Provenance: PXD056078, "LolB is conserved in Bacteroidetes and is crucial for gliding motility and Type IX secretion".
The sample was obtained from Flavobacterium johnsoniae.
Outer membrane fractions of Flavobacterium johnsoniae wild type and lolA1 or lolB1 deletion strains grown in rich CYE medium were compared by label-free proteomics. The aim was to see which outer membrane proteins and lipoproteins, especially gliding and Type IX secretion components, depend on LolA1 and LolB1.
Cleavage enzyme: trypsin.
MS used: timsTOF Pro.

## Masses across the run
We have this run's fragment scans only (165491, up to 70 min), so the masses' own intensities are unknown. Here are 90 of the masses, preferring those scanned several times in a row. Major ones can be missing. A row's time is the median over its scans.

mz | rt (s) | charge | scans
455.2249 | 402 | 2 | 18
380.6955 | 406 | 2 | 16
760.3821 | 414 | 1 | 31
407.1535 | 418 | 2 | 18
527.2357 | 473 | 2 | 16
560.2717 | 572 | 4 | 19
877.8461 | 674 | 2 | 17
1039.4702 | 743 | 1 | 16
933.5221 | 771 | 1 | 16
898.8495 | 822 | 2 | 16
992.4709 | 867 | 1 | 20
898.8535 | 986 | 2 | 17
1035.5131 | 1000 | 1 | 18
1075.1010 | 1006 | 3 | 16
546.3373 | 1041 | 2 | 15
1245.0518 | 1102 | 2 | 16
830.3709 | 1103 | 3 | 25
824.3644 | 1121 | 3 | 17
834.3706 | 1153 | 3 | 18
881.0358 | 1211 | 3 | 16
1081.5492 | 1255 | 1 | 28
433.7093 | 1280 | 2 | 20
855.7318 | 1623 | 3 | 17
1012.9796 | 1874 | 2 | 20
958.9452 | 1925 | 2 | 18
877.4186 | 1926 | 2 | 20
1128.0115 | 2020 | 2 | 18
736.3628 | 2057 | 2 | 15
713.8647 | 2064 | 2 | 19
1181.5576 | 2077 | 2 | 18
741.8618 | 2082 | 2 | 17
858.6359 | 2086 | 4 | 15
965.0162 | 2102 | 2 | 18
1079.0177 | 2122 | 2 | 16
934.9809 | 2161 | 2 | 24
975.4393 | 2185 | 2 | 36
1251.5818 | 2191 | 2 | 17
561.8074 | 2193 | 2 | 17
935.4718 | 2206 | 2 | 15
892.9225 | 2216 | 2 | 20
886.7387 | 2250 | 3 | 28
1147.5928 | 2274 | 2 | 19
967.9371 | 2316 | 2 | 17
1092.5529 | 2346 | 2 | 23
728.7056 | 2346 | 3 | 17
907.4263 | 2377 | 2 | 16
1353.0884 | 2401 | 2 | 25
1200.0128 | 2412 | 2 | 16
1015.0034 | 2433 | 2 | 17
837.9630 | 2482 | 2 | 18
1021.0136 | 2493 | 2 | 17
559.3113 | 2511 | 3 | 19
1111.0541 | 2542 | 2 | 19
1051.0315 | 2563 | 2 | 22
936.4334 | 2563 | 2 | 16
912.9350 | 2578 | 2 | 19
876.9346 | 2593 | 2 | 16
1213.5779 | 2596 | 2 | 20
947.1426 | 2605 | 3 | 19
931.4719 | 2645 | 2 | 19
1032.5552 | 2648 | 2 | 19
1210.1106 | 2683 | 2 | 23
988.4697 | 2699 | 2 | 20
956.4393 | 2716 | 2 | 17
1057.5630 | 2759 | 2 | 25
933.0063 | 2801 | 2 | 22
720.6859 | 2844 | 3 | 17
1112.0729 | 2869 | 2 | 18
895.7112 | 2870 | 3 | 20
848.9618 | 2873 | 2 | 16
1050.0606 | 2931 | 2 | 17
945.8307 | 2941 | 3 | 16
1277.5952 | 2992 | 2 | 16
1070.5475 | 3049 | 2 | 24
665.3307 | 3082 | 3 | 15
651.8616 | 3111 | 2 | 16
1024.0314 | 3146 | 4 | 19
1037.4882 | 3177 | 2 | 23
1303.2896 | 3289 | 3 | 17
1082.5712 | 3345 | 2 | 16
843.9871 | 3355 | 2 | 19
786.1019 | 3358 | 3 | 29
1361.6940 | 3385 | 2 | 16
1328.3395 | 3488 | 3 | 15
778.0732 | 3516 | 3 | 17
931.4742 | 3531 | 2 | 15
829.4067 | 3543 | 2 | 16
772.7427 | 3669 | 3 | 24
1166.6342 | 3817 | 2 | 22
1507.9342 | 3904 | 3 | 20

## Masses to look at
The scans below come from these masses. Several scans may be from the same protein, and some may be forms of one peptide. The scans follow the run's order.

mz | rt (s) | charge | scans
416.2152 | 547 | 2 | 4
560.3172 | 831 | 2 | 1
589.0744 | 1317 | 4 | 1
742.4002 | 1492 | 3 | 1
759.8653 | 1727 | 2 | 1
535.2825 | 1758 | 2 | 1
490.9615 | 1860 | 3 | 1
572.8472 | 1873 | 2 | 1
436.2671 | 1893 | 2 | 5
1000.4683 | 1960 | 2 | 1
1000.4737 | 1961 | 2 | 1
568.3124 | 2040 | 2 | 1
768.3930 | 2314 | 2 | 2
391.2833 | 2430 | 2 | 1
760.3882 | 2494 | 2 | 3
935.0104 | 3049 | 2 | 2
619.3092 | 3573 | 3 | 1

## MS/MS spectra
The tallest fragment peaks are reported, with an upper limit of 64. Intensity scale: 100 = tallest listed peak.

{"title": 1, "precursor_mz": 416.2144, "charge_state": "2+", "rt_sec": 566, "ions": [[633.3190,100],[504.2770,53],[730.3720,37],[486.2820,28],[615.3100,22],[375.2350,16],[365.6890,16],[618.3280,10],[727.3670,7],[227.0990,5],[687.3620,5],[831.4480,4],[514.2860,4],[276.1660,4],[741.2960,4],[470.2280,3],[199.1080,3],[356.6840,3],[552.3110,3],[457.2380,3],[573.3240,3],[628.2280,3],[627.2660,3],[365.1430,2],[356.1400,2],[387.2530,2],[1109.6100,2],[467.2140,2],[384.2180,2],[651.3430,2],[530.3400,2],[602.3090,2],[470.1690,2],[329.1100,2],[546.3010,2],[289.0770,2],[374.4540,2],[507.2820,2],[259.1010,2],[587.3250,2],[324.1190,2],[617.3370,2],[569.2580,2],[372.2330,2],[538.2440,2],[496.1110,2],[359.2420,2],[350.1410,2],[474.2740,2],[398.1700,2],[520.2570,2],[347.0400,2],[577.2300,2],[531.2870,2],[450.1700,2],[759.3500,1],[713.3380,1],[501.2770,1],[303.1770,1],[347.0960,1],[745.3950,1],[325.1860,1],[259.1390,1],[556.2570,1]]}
Fragment annotation: 259.1010 -> b3, 329.1100 -> b4-NH3, 573.3240 -> y5, 687.3620 -> y6, 727.3670 -> y7-NH3
Putative peptide: SGNSPEIK
Posterior probability: 85%
Could also be: something else (15%)

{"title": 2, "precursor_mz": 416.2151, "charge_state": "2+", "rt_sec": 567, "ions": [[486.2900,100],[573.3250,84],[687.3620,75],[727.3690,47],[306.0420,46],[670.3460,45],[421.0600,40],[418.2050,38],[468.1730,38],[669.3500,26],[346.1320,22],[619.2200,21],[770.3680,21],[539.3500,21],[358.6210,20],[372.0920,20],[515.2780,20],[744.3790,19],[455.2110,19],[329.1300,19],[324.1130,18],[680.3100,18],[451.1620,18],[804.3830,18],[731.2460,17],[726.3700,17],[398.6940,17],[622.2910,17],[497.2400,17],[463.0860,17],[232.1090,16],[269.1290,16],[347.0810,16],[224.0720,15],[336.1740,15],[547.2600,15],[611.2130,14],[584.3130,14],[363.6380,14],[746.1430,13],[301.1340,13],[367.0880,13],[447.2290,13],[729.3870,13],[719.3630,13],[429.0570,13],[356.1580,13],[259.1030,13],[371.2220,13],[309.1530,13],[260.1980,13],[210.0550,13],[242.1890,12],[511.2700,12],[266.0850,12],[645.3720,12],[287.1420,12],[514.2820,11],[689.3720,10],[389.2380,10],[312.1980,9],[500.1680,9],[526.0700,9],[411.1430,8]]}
The same precursor as scan 1 and at about the same time. Shared peaks include that scan's b3, y5 and y6.
Fragment annotation: 259.1030 -> b3, 260.1980 -> y2, 346.1320 -> b4, 356.1580 -> internal-GNSP, 371.2220 -> y3-H2O, 389.2380 -> y3, 486.2900 -> y4, 573.3250 -> y5, 669.3500 -> y6-H2O, 670.3460 -> y6-NH3, 687.3620 -> y6, 726.3700 -> y7-H2O, 727.3690 -> y7-NH3, 744.3790 -> y7
Putative peptide: SGNSPEIK
Posterior probability: 99%

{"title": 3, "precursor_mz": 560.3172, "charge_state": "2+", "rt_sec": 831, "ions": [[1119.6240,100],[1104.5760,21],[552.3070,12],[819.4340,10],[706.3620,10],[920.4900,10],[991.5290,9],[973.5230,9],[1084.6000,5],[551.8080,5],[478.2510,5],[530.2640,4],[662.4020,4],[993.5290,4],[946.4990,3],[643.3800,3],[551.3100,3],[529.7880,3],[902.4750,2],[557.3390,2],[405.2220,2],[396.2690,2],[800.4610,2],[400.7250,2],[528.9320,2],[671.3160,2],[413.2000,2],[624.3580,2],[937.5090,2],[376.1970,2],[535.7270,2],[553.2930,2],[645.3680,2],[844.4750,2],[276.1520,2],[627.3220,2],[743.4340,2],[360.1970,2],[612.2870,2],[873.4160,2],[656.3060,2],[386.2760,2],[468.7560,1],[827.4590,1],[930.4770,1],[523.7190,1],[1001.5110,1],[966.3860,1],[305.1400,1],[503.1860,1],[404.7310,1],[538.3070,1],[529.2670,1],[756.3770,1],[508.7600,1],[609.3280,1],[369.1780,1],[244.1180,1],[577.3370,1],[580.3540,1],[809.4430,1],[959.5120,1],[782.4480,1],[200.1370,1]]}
Fragment annotation: 200.1370 -> b2, 276.1520 -> y2, 478.2510 -> y4, 551.3100 -> prec-H2O++, 551.8080 -> prec-NH3++, 706.3620 -> y6, 743.4340 -> b7, 819.4340 -> y7, 827.4590 -> b8-NH3, 844.4750 -> b8, 902.4750 -> y8-H2O, 920.4900 -> y8, 973.5230 -> b9, 991.5290 -> y9, 1119.6240 -> prec
Putative peptide: KATIEVTTEK
Posterior probability: 99%

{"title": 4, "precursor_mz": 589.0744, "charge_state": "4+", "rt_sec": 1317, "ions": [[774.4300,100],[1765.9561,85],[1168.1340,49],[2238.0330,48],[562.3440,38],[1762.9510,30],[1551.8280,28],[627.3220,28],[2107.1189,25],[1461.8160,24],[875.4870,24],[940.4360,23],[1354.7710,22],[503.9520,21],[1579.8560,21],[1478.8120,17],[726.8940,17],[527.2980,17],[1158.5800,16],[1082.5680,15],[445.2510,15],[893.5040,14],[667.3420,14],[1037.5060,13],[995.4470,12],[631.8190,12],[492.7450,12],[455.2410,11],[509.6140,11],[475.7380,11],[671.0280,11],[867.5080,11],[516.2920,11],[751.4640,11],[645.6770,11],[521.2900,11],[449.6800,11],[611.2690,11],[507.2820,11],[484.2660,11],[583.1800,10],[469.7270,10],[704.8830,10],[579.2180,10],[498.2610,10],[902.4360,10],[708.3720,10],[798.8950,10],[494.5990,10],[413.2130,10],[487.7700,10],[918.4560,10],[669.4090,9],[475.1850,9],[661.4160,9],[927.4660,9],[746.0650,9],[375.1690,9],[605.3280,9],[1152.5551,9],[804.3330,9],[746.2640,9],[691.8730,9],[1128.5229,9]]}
Fragment annotation: 487.7700 -> y9++, 527.2980 -> b14+++, 671.0280 -> y18+++, 774.4300 -> y7, 875.4870 -> y8, 1478.8120 -> b13, 1579.8560 -> b14
Putative peptide: VKDMIEHSLKPTVTPDTSVKK
Posterior probability: 60%
Could also be: something else (40%)

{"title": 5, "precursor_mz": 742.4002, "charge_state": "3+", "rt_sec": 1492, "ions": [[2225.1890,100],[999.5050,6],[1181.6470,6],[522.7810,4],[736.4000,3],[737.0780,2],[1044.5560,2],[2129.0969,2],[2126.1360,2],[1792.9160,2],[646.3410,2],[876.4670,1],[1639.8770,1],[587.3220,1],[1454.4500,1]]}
Fragment annotation: 522.7810 -> y10++, 587.3220 -> b5, 646.3410 -> y6, 736.4000 -> prec-H2O+++, 876.4670 -> y16++, 999.5050 -> y18++, 1044.5560 -> y10, 1181.6470 -> b10, 2126.1360 -> y19, 2225.1890 -> prec
Putative peptide: VKDMIEHSLKPTVTPDTSVK
Posterior probability: 90%

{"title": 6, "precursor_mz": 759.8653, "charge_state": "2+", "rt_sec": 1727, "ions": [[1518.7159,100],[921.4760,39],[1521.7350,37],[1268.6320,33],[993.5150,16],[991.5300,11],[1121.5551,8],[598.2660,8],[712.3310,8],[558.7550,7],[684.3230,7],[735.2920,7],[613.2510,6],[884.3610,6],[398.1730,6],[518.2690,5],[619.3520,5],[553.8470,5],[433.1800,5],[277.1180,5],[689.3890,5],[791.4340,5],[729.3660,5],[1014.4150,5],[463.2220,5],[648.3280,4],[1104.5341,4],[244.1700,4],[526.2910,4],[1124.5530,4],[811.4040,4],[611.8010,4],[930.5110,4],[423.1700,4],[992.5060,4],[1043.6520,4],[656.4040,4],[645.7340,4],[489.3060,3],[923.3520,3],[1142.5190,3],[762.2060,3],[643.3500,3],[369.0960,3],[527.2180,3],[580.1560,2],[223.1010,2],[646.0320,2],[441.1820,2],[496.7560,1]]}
Fragment annotation: 398.1730 -> b3, 433.1800 -> internal-EAMT, 489.3060 -> y4, 496.7560 -> y9++, 527.2180 -> b4, 689.3890 -> y6, 921.4760 -> y8, 992.5060 -> y9, 1104.5341 -> y10-NH3, 1121.5551 -> y10, 1268.6320 -> y11, 1518.7159 -> prec
Putative peptide: SYFEAMTAEDKVK
Posterior probability: 99%

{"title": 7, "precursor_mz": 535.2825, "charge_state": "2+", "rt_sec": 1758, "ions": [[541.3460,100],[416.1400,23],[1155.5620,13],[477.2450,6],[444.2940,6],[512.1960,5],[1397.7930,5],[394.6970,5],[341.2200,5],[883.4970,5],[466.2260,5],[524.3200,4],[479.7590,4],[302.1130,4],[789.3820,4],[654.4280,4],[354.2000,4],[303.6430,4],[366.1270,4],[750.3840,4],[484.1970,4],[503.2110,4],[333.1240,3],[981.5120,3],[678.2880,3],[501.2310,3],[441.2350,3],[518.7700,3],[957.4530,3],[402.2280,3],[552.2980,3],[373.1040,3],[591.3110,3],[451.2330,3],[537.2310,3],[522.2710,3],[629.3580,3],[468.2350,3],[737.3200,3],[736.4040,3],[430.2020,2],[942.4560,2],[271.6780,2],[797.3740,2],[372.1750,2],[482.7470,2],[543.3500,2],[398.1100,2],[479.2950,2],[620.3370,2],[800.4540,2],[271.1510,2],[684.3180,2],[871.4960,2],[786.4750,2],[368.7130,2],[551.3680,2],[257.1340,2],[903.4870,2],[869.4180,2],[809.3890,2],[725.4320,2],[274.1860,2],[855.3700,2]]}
Fragment annotation: 274.1860 -> y2, 416.1400 -> b4, 444.2940 -> y4, 512.1960 -> b5-NH3, 524.3200 -> y5-NH3, 541.3460 -> y5, 654.4280 -> y6, 883.4970 -> y8
Putative peptide: ADNDLPGIVR
Posterior probability: 99%

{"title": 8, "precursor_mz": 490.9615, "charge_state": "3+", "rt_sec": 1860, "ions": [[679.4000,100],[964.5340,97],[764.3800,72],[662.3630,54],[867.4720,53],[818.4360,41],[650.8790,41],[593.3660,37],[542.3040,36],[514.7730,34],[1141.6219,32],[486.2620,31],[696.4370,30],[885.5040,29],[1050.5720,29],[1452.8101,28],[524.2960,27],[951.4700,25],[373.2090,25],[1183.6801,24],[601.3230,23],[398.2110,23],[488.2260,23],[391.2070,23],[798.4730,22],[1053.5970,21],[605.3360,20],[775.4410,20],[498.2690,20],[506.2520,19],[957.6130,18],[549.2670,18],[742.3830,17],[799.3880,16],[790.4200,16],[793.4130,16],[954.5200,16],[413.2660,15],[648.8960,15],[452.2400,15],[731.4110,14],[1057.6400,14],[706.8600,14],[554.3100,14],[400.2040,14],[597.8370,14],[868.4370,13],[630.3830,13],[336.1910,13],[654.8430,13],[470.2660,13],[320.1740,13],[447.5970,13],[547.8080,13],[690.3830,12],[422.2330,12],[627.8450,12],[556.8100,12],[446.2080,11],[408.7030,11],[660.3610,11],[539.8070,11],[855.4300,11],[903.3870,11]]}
Fragment annotation: 498.2690 -> b9-H2O++, 547.8080 -> b10-H2O++, 556.8100 -> b10++, 593.3660 -> y10++, 597.8370 -> b11-NH3++, 650.8790 -> y11++, 662.3630 -> b6, 679.4000 -> y12++, 696.4370 -> y6, 775.4410 -> b7, 1057.6400 -> y9
Putative peptide: IGDKTFIHTVVLK
Posterior probability: 99%

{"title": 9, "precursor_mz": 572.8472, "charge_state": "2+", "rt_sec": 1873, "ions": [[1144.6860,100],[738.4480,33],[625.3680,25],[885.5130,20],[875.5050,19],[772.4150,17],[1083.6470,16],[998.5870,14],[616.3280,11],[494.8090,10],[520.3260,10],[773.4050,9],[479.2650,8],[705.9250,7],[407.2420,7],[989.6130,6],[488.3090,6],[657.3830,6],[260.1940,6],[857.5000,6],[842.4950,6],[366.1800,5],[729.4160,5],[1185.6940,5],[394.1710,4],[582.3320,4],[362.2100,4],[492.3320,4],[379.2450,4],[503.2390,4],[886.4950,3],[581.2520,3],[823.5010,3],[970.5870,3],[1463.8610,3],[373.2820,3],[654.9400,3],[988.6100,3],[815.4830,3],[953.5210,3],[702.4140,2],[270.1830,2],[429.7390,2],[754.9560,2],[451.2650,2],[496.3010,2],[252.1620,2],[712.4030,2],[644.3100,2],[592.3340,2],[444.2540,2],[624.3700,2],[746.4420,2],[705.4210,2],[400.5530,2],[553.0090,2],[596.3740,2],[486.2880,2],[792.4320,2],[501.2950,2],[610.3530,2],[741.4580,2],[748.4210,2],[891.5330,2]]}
Fragment annotation: 260.1940 -> y2, 270.1830 -> b3, 366.1800 -> internal-LHD, 373.2820 -> y3, 379.2450 -> a4, 407.2420 -> b4, 429.7390 -> y7-NH3++, 479.2650 -> internal-LHDI, 486.2880 -> y8-NH3++, 488.3090 -> y4, 492.3320 -> a5, 494.8090 -> y8++, 501.2950 -> internal-LHLH, 503.2390 -> internal-HLHD, 520.3260 -> b5, 625.3680 -> y5, 657.3830 -> b6, 738.4480 -> y6, 772.4150 -> b7, 857.5000 -> y7-H2O, 875.5050 -> y7, 970.5870 -> y8-H2O, 988.6100 -> y8, 998.5870 -> b9, 1144.6860 -> prec
Putative peptide: GVLHLHDILK
Posterior probability: 99%

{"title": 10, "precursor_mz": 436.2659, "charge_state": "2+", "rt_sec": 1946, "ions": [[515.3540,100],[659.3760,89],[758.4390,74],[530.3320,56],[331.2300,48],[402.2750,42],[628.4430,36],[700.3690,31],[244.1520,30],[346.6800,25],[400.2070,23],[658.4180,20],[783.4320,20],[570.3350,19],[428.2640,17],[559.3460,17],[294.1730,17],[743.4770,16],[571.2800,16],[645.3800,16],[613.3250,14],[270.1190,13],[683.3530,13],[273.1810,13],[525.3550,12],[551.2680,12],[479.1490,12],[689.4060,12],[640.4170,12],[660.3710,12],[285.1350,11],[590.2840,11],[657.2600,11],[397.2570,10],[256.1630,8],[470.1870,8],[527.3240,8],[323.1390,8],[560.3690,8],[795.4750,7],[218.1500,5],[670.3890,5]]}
Fragment annotation: 218.1500 -> y2, 331.2300 -> y3, 402.2750 -> y4, 515.3540 -> y5, 628.4430 -> y6
Putative peptide: ENILAIAK
Posterior probability: 80%
Could also be: something else (20%)

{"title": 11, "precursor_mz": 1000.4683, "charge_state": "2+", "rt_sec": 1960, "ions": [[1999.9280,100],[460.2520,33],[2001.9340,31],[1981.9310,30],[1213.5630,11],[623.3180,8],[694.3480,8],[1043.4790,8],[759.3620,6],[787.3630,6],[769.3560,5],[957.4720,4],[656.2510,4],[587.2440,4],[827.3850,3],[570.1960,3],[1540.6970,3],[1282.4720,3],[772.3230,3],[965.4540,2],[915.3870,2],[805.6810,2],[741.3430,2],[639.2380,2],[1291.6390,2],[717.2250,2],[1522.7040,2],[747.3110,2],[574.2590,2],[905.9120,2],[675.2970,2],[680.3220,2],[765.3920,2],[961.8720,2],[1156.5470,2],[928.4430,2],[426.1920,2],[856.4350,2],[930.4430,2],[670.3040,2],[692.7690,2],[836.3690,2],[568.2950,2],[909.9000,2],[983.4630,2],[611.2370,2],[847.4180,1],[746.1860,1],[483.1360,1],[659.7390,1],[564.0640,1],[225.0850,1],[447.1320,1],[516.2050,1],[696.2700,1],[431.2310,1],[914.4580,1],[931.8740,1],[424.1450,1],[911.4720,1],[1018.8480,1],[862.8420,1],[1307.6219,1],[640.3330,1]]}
Fragment annotation: 460.2520 -> y4, 587.2440 -> b6, 623.3180 -> y5, 656.2510 -> b7-H2O, 694.3480 -> y6, 759.3620 -> a8, 765.3920 -> y7, 769.3560 -> b8-H2O, 787.3630 -> b8, 905.9120 -> y17-NH3++, 928.4430 -> y8, 957.4720 -> b10, 1043.4790 -> y9, 1156.5470 -> y10, 1213.5630 -> y11, 1522.7040 -> b15-H2O, 1540.6970 -> b15, 1999.9280 -> prec
Putative peptide: ATDGNQSIGIDYAAYPTSR
Posterior probability: 99%

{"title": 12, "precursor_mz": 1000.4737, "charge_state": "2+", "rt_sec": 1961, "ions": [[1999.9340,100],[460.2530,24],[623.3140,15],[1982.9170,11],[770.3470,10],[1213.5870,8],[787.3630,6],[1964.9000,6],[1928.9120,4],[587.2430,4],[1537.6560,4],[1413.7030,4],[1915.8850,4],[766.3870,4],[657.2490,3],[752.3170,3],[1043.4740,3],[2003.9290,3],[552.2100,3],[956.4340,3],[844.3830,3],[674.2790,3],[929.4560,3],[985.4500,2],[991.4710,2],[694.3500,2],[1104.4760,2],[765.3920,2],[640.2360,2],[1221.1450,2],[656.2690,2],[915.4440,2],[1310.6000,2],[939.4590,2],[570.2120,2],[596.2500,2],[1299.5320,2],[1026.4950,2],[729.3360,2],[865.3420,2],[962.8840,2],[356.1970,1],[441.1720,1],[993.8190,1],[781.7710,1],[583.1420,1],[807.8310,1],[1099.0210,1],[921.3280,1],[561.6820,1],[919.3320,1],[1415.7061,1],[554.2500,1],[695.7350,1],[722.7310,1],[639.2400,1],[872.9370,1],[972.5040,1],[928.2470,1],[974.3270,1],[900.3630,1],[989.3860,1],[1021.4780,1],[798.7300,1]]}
Same precursor as scan 11 and at about the same time. Shared peaks include that scan's b6, b8, y4, y5, y6, y7, y9 and y11.
Fragment annotation: 441.1720 -> b5-H2O, 460.2530 -> y4, 570.2120 -> b6-NH3, 587.2430 -> b6, 623.3140 -> y5, 656.2690 -> b7-H2O, 657.2490 -> b7-NH3, 674.2790 -> b7, 694.3500 -> y6, 765.3920 -> y7, 787.3630 -> b8, 844.3830 -> b9, 939.4590 -> b10-H2O, 956.4340 -> y18-NH3++, 991.4710 -> prec-H2O++, 1043.4740 -> y9, 1213.5870 -> y11, 1413.7030 -> y13, 1928.9120 -> y18, 1999.9340 -> prec
Putative peptide: ATDGNQSIGIDYAAYPTSR
Posterior probability: 99%

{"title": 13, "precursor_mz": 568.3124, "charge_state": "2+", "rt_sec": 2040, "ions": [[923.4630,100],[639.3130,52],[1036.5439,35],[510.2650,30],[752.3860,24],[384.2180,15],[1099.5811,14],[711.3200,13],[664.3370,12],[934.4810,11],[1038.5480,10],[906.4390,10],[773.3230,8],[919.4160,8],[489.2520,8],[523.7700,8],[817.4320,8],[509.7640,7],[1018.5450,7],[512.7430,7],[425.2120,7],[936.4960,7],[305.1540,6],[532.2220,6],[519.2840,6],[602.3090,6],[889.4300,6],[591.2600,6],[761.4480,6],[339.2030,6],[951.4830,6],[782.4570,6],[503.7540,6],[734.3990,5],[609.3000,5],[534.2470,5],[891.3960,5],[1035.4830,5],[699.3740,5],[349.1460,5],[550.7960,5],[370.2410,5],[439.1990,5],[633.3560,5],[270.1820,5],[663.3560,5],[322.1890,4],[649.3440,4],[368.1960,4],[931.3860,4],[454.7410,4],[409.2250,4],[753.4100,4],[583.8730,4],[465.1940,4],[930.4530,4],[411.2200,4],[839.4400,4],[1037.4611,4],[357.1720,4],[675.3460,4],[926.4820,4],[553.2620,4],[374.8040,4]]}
Fragment annotation: 270.1820 -> b3, 322.1890 -> y2, 409.2250 -> y3, 425.2120 -> y7-NH3++, 509.7640 -> y9-H2O++, 510.2650 -> y4, 639.3130 -> y5, 752.3860 -> y6, 906.4390 -> y8-NH3, 923.4630 -> y8, 1018.5450 -> y9-H2O, 1036.5439 -> y9
Putative peptide: VLGNLETSFR
Posterior probability: 99%

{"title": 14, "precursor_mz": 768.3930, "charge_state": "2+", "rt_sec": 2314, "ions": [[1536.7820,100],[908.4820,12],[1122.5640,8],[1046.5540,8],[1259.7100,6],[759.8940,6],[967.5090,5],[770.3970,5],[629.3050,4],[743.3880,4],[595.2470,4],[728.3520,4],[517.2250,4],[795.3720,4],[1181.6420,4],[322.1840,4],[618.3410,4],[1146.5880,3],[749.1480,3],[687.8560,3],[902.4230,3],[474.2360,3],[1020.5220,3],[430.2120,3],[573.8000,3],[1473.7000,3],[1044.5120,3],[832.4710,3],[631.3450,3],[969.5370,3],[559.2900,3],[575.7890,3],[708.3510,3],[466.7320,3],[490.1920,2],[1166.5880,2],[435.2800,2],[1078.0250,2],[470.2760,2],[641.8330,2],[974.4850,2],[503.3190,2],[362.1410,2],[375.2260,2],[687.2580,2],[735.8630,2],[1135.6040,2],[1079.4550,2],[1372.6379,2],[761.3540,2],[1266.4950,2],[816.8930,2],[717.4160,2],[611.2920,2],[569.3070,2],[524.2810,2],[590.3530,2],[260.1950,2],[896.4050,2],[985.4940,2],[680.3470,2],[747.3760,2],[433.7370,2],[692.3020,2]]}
Fragment annotation: 490.1920 -> b4, 618.3410 -> y6, 687.2580 -> b6-NH3, 832.4710 -> y8, 1046.5540 -> y10, 1372.6379 -> b13-NH3
Putative peptide: M(ox)LNDVDTIADLTAK
Posterior probability: 60%
Could also be: something else (40%)
Probable second peptide in the scan: FEEEGVKVTFPATFESDKIK (3+, m/z 767.73): 260.1950 -> y2, 503.3190 -> y4, 590.3530 -> y5, 967.5090 -> y8, 1135.6040 -> y10

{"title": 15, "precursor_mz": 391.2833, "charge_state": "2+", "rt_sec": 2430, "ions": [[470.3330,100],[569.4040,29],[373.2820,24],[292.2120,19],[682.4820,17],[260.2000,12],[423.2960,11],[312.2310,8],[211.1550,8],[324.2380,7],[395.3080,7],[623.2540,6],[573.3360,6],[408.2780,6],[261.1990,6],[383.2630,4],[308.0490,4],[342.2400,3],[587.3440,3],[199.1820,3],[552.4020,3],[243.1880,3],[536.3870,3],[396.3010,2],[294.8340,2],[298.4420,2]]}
Fragment annotation: 260.2000 -> y2, 312.2310 -> b3, 373.2820 -> y3, 423.2960 -> internal-LVPL, 470.3330 -> y4, 569.4040 -> y5, 682.4820 -> y6
Putative peptide: VLVPLLK
Posterior probability: 99%

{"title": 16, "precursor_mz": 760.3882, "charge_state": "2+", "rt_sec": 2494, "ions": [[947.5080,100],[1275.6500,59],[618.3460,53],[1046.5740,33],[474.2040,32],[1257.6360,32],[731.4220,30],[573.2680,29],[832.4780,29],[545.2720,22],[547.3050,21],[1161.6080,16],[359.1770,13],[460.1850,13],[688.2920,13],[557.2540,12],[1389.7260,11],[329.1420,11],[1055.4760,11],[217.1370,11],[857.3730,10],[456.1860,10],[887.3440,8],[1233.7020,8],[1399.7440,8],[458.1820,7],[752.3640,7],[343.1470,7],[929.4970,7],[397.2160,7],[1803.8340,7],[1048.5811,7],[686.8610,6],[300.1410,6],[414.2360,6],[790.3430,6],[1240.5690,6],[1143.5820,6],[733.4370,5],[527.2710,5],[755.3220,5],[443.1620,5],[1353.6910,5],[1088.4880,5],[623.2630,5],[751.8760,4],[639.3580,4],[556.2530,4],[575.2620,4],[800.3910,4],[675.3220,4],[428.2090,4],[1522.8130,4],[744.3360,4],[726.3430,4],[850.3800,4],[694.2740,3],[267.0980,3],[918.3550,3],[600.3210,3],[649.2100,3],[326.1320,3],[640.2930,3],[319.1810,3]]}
Fragment annotation: 217.1370 -> a2, 359.1770 -> b3, 456.1860 -> b4-H2O, 474.2040 -> b4, 545.2720 -> a5, 547.3050 -> y5, 556.2530 -> b5-NH3, 573.2680 -> b5, 618.3460 -> y6, 688.2920 -> b6, 731.4220 -> y7, 751.8760 -> prec-NH3++, 832.4780 -> y8, 929.4970 -> y9-H2O, 947.5080 -> y9, 1046.5740 -> y10, 1088.4880 -> b10, 1143.5820 -> y11-H2O, 1161.6080 -> y11, 1257.6360 -> y12-H2O, 1275.6500 -> y12
Putative peptide: MLNDVDTIADLTAK
Posterior probability: 99%

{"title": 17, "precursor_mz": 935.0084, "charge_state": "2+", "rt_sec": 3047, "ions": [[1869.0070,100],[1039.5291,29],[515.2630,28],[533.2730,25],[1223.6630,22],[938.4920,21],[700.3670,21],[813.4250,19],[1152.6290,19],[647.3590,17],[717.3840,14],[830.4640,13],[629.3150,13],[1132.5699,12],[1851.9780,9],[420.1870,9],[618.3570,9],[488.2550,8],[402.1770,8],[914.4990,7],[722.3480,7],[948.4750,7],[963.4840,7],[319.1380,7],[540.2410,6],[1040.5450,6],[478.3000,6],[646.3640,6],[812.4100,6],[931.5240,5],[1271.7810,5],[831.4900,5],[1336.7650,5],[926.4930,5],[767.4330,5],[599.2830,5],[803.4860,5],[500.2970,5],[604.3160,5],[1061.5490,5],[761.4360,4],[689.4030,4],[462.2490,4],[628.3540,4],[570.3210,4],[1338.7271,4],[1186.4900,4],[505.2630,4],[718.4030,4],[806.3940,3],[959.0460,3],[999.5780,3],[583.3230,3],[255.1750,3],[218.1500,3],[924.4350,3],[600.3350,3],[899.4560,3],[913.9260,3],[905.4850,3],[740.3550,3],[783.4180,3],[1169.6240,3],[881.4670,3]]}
Fragment annotation: 218.1500 -> y2, 319.1380 -> b3, 402.1770 -> b4-H2O, 420.1870 -> b4, 478.3000 -> y4, 515.2630 -> b5-H2O, 533.2730 -> b5, 618.3570 -> a6, 628.3540 -> b6-H2O, 646.3640 -> b6, 700.3670 -> b7-NH3, 717.3840 -> b7, 767.4330 -> y7, 830.4640 -> b8, 881.4670 -> y8, 914.4990 -> b9-NH3, 926.4930 -> prec-NH3++, 931.5240 -> b9, 938.4920 -> y9, 1039.5291 -> y10, 1152.6290 -> y11, 1223.6630 -> y12, 1336.7650 -> y13, 1869.0070 -> prec
Putative peptide: FGNTLIAITGNTTSFLAK
Posterior probability: 99%

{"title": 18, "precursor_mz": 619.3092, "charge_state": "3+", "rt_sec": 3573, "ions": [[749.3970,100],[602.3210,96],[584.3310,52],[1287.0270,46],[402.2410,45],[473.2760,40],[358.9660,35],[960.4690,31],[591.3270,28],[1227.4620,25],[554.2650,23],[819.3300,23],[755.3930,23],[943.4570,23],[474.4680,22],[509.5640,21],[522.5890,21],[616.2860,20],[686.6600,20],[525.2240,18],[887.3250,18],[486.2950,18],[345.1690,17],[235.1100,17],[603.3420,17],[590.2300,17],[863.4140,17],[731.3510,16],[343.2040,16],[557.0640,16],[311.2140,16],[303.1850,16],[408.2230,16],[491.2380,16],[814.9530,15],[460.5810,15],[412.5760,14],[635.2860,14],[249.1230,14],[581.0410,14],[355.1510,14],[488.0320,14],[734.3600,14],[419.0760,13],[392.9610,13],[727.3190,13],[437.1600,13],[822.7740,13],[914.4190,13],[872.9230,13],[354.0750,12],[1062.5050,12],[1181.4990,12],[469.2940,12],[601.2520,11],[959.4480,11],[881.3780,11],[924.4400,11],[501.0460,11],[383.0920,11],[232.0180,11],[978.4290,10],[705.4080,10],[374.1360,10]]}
Fragment annotation: 402.2410 -> y3, 473.2760 -> y4, 584.3310 -> b5-H2O, 602.3210 -> y5, 749.3970 -> y6, 863.4140 -> y14-NH3++, 943.4570 -> b8-NH3, 960.4690 -> b8
Putative peptide: LIDFLDENFFEAVQR
Posterior probability: 90%

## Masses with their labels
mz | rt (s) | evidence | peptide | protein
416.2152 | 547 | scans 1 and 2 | SGNSPEIK | KpsF/GutQ family protein (A5FNA5)
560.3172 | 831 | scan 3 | KATIEVTTEK | Hypothetical lipoprotein (A5FGY9)
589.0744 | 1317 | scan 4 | VKDMIEHSLKPTVTPDTSVKK (uncertain) | KpsF/GutQ family protein (A5FNA5), if the peptide is right
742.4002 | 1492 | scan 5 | VKDMIEHSLKPTVTPDTSVK | KpsF/GutQ family protein (A5FNA5)
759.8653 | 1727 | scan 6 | SYFEAMTAEDKVK | uxuA
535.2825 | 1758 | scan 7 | ADNDLPGIVR | uxuA
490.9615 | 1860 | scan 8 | IGDKTFIHTVVLK | Hypothetical lipoprotein (A5FGY9)
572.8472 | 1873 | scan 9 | GVLHLHDILK | KpsF/GutQ family protein (A5FNA5)
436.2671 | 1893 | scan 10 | ENILAIAK (uncertain) | KpsF/GutQ family protein (A5FNA5), if the peptide is right
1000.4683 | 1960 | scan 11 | ATDGNQSIGIDYAAYPTSR | Iron complex outermembrane recepter protein (A0A1M5TU58)
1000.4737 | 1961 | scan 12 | ATDGNQSIGIDYAAYPTSR | Iron complex outermembrane recepter protein (A0A1M5TU58)
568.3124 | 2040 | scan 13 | VLGNLETSFR | Iron complex outermembrane recepter protein (A0A1M5TU58)
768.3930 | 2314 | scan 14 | M(ox)LNDVDTIADLTAK (uncertain) | KpsF/GutQ family protein (A5FNA5), if the peptide is right
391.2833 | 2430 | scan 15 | VLVPLLK | KpsF/GutQ family protein (A5FNA5)
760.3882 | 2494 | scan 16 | MLNDVDTIADLTAK | KpsF/GutQ family protein (A5FNA5)
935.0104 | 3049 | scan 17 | FGNTLIAITGNTTSFLAK | KpsF/GutQ family protein (A5FNA5)
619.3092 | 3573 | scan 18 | LIDFLDENFFEAVQR | KpsF/GutQ family protein (A5FNA5)

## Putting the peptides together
- Scans 1, 2, 5, 9, 15, 16, 17 and 18: 7 peptides of KpsF/GutQ family protein (Fjoh_0282, A5FNA5). These scans cover residues 25-39, 101-115, 117-134, 201-220, 254-267 and 308-317 of its 321 residues. Scans 4, 10 and 14 may belong here too.
- Scans 3 and 8: 2 peptides of Hypothetical lipoprotein (Fjoh_2510, A5FGY9). These scans cover residues 287-309 of its 335 residues.
- Scans 6 and 7: 2 peptides of Mannonate dehydratase (uxuA, A5FC71). These scans cover residues 169-181 and 288-297 of its 394 residues.
- Scans 11, 12 and 13: 2 peptides of Iron complex outermembrane recepter protein (SAMN05444388_11245, A0A1M5TU58). These scans cover residues 533-542 and 1066-1084 of its 1094 residues.